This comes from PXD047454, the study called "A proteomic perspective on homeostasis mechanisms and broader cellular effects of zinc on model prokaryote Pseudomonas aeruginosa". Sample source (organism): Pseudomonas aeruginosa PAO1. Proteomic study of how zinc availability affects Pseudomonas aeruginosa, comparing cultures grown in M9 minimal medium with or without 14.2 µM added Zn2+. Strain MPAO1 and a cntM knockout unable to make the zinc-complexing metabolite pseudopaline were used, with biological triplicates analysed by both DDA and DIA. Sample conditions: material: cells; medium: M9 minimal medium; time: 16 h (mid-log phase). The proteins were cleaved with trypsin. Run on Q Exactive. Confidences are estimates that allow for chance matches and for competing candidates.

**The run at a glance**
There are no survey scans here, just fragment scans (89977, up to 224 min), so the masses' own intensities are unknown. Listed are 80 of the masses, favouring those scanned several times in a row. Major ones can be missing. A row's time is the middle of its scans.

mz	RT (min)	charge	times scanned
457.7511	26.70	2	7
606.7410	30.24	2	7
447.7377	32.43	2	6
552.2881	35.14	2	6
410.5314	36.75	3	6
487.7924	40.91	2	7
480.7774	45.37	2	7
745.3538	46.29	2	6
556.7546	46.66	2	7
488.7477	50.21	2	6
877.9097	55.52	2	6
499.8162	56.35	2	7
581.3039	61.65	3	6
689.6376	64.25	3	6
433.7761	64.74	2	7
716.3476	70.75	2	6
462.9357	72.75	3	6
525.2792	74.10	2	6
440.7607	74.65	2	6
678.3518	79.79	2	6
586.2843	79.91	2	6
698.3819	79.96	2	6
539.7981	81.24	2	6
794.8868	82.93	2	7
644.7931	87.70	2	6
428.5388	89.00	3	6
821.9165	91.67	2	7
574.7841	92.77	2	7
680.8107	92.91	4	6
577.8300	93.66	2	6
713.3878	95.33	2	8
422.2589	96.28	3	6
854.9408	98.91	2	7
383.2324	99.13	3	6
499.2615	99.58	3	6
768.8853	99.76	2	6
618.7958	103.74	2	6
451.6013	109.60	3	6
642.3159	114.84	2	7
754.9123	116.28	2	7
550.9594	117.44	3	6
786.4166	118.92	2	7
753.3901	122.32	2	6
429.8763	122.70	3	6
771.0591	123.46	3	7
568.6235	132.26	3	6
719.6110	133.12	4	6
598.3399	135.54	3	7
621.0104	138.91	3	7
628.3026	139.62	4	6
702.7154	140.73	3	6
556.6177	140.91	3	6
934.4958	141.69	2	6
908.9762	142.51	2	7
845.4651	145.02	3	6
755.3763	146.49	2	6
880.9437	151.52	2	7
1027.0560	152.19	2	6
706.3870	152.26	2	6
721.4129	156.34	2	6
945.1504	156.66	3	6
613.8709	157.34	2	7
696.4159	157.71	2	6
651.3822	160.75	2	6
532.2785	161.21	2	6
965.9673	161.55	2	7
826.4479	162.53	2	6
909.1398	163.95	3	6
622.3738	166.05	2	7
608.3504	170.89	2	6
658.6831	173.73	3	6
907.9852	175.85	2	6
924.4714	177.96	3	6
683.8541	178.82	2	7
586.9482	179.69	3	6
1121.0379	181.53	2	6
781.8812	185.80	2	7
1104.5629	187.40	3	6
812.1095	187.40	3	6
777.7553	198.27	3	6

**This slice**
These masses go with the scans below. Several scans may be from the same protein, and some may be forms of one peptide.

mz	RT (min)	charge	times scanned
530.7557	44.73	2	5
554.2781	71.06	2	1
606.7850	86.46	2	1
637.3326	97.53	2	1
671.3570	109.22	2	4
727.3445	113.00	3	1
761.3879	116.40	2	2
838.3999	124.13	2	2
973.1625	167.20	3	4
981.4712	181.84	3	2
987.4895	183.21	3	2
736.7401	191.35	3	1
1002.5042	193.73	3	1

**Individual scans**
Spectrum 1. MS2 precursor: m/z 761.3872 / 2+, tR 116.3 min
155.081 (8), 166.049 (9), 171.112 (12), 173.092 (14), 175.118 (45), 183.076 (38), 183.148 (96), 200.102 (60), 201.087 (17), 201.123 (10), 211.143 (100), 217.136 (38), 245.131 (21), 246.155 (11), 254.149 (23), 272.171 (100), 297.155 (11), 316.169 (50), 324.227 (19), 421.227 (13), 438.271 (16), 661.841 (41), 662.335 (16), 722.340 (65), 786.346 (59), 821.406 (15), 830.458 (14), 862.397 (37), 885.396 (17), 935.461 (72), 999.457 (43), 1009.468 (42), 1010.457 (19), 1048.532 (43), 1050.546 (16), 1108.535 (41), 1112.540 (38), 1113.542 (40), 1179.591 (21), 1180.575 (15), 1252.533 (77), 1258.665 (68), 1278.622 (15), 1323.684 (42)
Peak labels: none
Best candidate: no peptide assigned

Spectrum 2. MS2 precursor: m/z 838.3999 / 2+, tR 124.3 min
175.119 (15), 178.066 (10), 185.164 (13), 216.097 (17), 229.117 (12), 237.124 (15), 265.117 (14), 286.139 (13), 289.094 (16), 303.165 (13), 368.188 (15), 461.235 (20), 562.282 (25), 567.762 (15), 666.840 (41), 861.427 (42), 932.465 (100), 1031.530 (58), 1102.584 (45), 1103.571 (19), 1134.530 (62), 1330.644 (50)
Peak labels: y(5) = 461.235, y(6) = 562.282, y(9) = 861.427, y(10) = 932.465, y(11) = 1031.530, b(2) = 229.117, b(3) = 286.139, C(+57.02)Q internal = 289.094
Best candidate: IDGC(+57.02)QAVADAITAEGGK (almost certain)
Source protein: Probable short-chain dehydrogenase (PA1828, Q9I2R7)

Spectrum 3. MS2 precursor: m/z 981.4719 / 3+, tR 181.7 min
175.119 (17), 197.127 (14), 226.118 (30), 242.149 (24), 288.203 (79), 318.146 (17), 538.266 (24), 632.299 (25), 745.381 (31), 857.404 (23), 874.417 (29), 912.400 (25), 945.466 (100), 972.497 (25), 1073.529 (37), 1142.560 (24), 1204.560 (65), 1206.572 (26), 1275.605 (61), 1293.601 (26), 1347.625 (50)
Peak labels: y(1) = 175.119, y(2) = 288.203, y(5) = 632.299, y(6) = 745.381, y(7) = 874.417, y(8) = 945.466, y(9) = 1073.529, y(10) = 1204.560, y(11) = 1275.605, y(7)-NH3 = 857.404, PQ internal = 226.118, PYG internal = 318.146
Best candidate: LNTNENPYGPSPQALAAMQAELNDDLR (highly likely)
Source protein: Histidinol-phosphate aminotransferase 1 (hisC1, Q9HVX0)

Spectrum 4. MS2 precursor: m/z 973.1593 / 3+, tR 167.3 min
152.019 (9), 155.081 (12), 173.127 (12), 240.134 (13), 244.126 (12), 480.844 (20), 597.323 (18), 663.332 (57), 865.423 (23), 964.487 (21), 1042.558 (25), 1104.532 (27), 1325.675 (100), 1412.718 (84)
Peak labels: y(5) = 597.323, y(9) = 1042.558, y(12) = 1325.675, y(12)^2 = 663.332, y(13) = 1412.718, b(9) = 865.423, b(10) = 964.487, b(23)^2 = 1104.532, PG internal = 155.081
Best candidate: EHGGGSIINVASINGVSPGEFQGIYSVTK (highly likely)
Source protein: Probable short-chain dehydrogenase (PA1828, Q9I2R7)

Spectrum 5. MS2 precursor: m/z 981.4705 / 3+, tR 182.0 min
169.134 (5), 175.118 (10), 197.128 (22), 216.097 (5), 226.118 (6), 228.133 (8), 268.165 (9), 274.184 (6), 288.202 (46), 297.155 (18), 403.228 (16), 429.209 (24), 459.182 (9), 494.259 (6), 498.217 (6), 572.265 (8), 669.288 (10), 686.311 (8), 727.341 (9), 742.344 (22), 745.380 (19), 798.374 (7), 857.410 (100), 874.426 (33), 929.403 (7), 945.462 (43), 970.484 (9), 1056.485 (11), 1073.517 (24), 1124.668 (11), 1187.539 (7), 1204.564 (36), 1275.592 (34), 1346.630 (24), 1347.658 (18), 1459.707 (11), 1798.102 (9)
Same precursor as scan 3 and at about the same time. Recurring here: that scan's y(1), y(2), y(6), y(7), y(8), y(9), y(10) and y(11).
Peak labels: y(1) = 175.118, y(2) = 288.202, y(3) = 403.228, y(6) = 745.380, y(7) = 874.426, y(8) = 945.462, y(9) = 1073.517, y(10) = 1204.564, y(11) = 1275.592, y(12) = 1346.630, y(13) = 1459.707, y(18)^2 = 970.484, b(2) = 228.133, b(5) = 572.265, b(6) = 686.311, b(11) = 1187.539, y(9)-NH3 = 1056.485, b(6)-NH3 = 669.288, b(8)-NH3 = 929.403, NT internal = 216.097, PQ internal = 226.118, PQA internal = 297.155, NTNE internal = 459.182
Best candidate: LNTNENPYGPSPQALAAMQAELNDDLR (almost certain)
Source protein: Histidinol-phosphate aminotransferase 1 (hisC1, Q9HVX0)

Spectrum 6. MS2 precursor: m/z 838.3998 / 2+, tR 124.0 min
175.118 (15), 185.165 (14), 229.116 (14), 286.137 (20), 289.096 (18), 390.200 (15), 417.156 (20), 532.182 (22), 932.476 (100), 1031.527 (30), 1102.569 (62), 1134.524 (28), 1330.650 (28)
Same precursor as scan 2 and at about the same time. Recurring here: that scan's b(2), b(3), y(10) and y(11).
Peak labels: y(4) = 390.200, y(10) = 932.476, y(11) = 1031.527, y(12) = 1102.569, b(2) = 229.116, b(3) = 286.137, C(+57.02)Q internal = 289.096
Best candidate: IDGC(+57.02)QAVADAITAEGGK (highly likely)
Source protein: Probable short-chain dehydrogenase (PA1828, Q9I2R7)

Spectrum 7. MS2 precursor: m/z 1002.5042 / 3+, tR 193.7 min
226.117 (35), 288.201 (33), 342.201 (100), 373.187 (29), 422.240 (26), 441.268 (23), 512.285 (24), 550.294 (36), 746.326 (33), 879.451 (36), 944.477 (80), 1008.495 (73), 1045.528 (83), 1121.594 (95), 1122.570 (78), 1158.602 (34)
Peak labels: y(3) = 422.240, y(5) = 550.294, y(8) = 879.451, y(9) = 1008.495, y(10) = 1121.594, b(3) = 342.201, b(11)-NH3 = 1122.570, PQ internal = 226.117, PQF internal = 373.187, DILV internal = 441.268, PQFC(+57.02)NV internal = 746.326
Best candidate: LDILVNNAATNPQFC(+57.02)NVLETDLGAFQK (about even)
Source protein: Probable short-chain dehydrogenase (PA1828, Q9I2R7), if the peptide is right

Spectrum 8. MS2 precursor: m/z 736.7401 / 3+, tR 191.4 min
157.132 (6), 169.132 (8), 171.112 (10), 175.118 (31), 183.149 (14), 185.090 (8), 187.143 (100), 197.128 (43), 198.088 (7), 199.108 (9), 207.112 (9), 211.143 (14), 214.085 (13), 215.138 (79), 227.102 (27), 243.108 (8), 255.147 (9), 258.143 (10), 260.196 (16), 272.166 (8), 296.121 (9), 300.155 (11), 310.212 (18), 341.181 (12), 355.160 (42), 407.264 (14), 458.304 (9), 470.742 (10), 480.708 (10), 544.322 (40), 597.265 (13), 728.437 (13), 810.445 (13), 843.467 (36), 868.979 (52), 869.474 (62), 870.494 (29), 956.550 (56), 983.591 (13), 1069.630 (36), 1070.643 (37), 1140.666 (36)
Peak labels: y(2) = 260.196, y(3) = 407.264, y(4) = 544.322, y(6) = 728.437, y(7) = 843.467, y(8) = 956.550, y(9) = 1069.630, y(10) = 1140.666, y(15)^2 = 868.979, b(2) = 215.138, b(2)-H2O = 197.128, b(3)-H2O = 310.212, a(2) = 187.143, IG internal = 171.112, SP internal = 185.090, PE-CO internal = 199.108, PE internal = 227.102, QN internal = 243.108, IGS internal = 258.143, LDA internal = 300.155, PEQ internal = 355.160, y(15)^2 isotope = 869.474, y(9) isotope = 1070.643
Best candidate: ITIGSPEQNQALLDALHFLK (almost certain)
Source protein: Histidinol-phosphate aminotransferase 1 (hisC1, Q9HVX0)

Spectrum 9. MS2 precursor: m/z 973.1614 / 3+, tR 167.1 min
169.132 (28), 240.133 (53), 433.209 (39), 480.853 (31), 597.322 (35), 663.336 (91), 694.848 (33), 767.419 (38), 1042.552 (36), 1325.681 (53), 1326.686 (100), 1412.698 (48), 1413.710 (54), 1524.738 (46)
Same precursor as scan 4 and at about the same time. The peaks in common include that scan's y(5), y(9), y(12)^2 and y(13).
Peak labels: y(5) = 597.322, y(7) = 767.419, y(9) = 1042.552, y(12)^2 = 663.336, y(13) = 1412.698, b(9)^2 = 433.209, b(15)-H2O^2 = 694.848, y(13) isotope = 1413.710
Best candidate: EHGGGSIINVASINGVSPGEFQGIYSVTK (about even)
Source protein: Probable short-chain dehydrogenase (PA1828, Q9I2R7), if the peptide is right

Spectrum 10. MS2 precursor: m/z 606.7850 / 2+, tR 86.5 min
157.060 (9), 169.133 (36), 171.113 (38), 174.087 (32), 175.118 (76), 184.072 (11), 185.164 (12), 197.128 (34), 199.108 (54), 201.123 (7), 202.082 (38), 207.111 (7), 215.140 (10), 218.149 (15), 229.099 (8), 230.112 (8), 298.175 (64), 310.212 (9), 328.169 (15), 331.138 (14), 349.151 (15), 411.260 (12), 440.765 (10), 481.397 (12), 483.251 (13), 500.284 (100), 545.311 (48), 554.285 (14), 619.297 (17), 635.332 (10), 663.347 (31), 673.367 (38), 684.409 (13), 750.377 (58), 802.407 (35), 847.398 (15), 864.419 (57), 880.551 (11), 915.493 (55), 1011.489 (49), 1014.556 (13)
Peak labels: y(1) = 175.118, y(4) = 500.284, y(5) = 663.347, y(6) = 750.377, y(7) = 864.419, y(8) = 1011.489, b(2) = 202.082, b(3) = 349.151, y(4)-NH3 = 483.251, y(7)-NH3 = 847.398, b(2)-H2O = 184.072, b(3)-H2O = 331.138, a(2) = 174.087
Best candidate: NSFNSYPLDR (almost certain)
Source protein: Histidinol-phosphate aminotransferase 1 (hisC1, Q9HVX0)
Probable co-eluting peptide: TPVIEGAPMVAK, 2+, precursor 606.84. Ions: b(2) = 199.108, y(2) = 218.149, b(3) = 298.175, b(4) = 411.260, y(5) = 545.311, y(7) = 673.367, y(8) = 802.407, y(9) = 915.493

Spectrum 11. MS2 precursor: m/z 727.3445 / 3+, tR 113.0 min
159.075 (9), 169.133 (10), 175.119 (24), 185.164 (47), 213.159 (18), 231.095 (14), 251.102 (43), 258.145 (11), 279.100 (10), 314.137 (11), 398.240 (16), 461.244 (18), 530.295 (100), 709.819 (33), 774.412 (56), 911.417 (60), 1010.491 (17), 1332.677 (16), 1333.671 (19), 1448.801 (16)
Peak labels: none
Best candidate: not identified

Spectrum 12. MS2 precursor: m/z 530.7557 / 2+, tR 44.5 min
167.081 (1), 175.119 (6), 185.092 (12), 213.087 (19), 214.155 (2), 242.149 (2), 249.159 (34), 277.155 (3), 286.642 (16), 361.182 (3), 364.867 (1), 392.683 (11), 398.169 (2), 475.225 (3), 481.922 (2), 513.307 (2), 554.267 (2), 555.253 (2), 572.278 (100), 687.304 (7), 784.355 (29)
Peak labels: y(1) = 175.119, y(3) = 361.182, y(4) = 475.225, y(5) = 572.278, y(5)^2 = 286.642, y(6) = 687.304, y(7) = 784.355, y(7)^2 = 392.683, b(2) = 277.155, y(5)-H2O = 554.267, y(5)-NH3 = 555.253, a(2) = 249.159, PD-CO internal = 185.092, PD internal = 213.087, PNGE internal = 398.169
Best candidate: LYPDPNGER (almost certain)
Source protein: Histidinol-phosphate aminotransferase 1 (hisC1, Q9HVX0)

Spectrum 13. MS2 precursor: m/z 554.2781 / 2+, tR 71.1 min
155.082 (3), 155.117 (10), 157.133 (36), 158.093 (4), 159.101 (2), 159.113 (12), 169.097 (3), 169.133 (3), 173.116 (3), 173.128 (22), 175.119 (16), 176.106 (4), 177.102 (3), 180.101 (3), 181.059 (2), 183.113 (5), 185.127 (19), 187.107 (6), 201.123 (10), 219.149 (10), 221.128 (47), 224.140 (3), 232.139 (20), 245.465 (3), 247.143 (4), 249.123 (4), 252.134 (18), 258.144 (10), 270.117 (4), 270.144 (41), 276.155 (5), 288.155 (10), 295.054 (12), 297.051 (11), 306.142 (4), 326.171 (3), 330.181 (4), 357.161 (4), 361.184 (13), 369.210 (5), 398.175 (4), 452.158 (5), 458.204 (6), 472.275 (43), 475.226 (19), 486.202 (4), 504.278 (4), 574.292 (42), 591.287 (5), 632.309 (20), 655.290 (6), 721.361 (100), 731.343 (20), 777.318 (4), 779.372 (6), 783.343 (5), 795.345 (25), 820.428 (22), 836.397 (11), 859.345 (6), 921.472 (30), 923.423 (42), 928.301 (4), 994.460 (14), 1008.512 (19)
Peak labels: y(2) = 276.155, y(4) = 472.275, y(5) = 632.309, y(6) = 779.372, y(7) = 836.397, y(8) = 923.423, y(9) = 994.460, b(2) = 185.127, y(2)-H2O = 258.144, a(2) = 157.133, PVE internal = 326.171, C(+57.02)PV internal = 357.161, SGFC(+57.02) internal = 452.158, C(+57.02)PVE internal = 486.202
Best candidate: LASGFC(+57.02)PVEK (almost certain)
Source protein: Amidohydrolase-related domain-containing protein (PA3170, Q9HZ64)
Probable co-eluting peptide: VSTVFVNEGR, 2+, precursor 554.29. Ions: y(1) = 175.119, b(2) = 187.107, y(2) = 232.139, b(3) = 288.155, y(3) = 361.184, y(4) = 475.226, y(5) = 574.292, y(6) = 721.361, y(7) = 820.428, y(8) = 921.472, y(9) = 1008.512

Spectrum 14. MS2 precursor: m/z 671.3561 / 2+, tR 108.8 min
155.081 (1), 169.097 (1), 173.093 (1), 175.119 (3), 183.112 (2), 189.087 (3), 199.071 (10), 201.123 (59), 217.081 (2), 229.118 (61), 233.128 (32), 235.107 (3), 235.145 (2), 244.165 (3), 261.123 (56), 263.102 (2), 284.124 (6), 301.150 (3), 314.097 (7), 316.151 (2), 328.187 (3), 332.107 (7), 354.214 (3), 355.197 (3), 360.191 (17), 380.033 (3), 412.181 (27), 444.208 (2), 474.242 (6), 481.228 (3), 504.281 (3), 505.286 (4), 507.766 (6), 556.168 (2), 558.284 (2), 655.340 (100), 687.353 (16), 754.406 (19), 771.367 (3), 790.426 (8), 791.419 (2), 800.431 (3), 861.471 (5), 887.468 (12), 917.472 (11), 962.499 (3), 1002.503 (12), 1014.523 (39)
Peak labels: y(2) = 244.165, y(5) = 558.284, y(6) = 655.340, y(7) = 754.406, y(8) = 917.472, y(9) = 1014.523, y(9)^2 = 507.766, b(2) = 229.118, b(3) = 328.187, y(3)-H2O = 354.214, y(3)-NH3 = 355.197, a(2) = 201.123, PG internal = 155.081, PY-CO internal = 233.128, PY internal = 261.123, PGE internal = 284.124, VPY internal = 360.191, PGEQ internal = 412.181
Best candidate: DLVPYVPGEQPK (almost certain)
Source protein: Histidinol-phosphate aminotransferase 1 (hisC1, Q9HVX0)

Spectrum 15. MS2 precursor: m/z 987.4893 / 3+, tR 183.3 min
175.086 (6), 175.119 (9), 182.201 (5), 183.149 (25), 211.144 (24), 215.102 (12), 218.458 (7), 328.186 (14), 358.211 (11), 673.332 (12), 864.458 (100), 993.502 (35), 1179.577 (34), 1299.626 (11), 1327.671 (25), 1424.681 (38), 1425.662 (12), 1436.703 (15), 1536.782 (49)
Peak labels: y(1) = 175.119, y(7) = 864.458, y(8) = 993.502, y(9) = 1179.577, y(12) = 1536.782, b(2) = 215.102, b(13) = 1424.681, LP-CO internal = 183.149, LP internal = 211.144, PIF internal = 358.211, PIFWE internal = 673.332
Best candidate: VDPTVSHC(+57.02)TQSVLPIFWEPSIYQTR (highly likely)
Source protein: Transcriptional activator protein LasR (lasR, P25084)

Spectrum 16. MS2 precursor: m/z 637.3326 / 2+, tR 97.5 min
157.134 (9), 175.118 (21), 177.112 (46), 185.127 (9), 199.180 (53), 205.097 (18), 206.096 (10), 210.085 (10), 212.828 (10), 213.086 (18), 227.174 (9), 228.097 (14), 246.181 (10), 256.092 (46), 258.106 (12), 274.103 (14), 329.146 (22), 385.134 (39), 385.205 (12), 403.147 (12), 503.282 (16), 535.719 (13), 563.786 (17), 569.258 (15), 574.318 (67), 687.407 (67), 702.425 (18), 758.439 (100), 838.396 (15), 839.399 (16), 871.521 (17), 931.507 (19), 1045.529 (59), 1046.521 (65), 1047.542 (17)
Peak labels: y(2) = 246.181, y(4) = 503.282, y(5) = 574.318, y(6) = 687.407, y(7) = 758.439, y(8) = 871.521, b(3) = 274.103, b(4) = 403.147, b(3)-H2O = 256.092, b(4)-H2O = 385.134, b(6)-H2O = 569.258, LA-CO internal = 157.134, LA internal = 185.127, EQ internal = 258.106, AEQ internal = 329.146, AIAE internal = 385.205
Best candidate: DGTELAIAEQVK (almost certain)
Source protein: Amidohydrolase-related domain-containing protein (PA3170, Q9HZ64)

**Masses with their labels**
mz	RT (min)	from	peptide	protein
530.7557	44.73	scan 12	LYPDPNGER	hisC1
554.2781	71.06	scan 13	LASGFC(+57.02)PVEK	Amidohydrolase-related domain-containing protein (Q9HZ64)
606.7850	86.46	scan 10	NSFNSYPLDR	hisC1
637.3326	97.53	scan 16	DGTELAIAEQVK	Amidohydrolase-related domain-containing protein (Q9HZ64)
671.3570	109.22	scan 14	DLVPYVPGEQPK	hisC1
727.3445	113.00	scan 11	not assigned	-
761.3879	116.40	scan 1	not assigned	-
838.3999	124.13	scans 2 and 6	IDGC(+57.02)QAVADAITAEGGK	Probable short-chain dehydrogenase (Q9I2R7)
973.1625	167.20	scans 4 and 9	EHGGGSIINVASINGVSPGEFQGIYSVTK	Probable short-chain dehydrogenase (Q9I2R7)
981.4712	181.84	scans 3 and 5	LNTNENPYGPSPQALAAMQAELNDDLR	hisC1
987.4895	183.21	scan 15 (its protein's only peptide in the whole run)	VDPTVSHC(+57.02)TQSVLPIFWEPSIYQTR	lasR (rests on one peptide)
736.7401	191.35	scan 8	ITIGSPEQNQALLDALHFLK	hisC1
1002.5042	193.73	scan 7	LDILVNNAATNPQFC(+57.02)NVLETDLGAFQK (uncertain)	Probable short-chain dehydrogenase (Q9I2R7), if the peptide is right

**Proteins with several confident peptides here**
- Scans 2, 4 and 6: 2 peptides of Probable short-chain dehydrogenase (PA1828, Q9I2R7). These scans cover residues 45-61 and 137-165 of its 255 residues. Scans 7 and 9 may belong here too.
- Scans 3, 5, 8, 10, 12 and 14: 5 peptides of Histidinol-phosphate aminotransferase 1 (hisC1, Q9HVX0). These scans cover residues 11-22, 29-64, 237-246 and 332-351 of its 351 residues.
- Scans 13 and 16: 2 peptides of Amidohydrolase-related domain-containing protein (PA3170, Q9HZ64). These scans cover residues 112-123 and 287-296 of its 444 residues.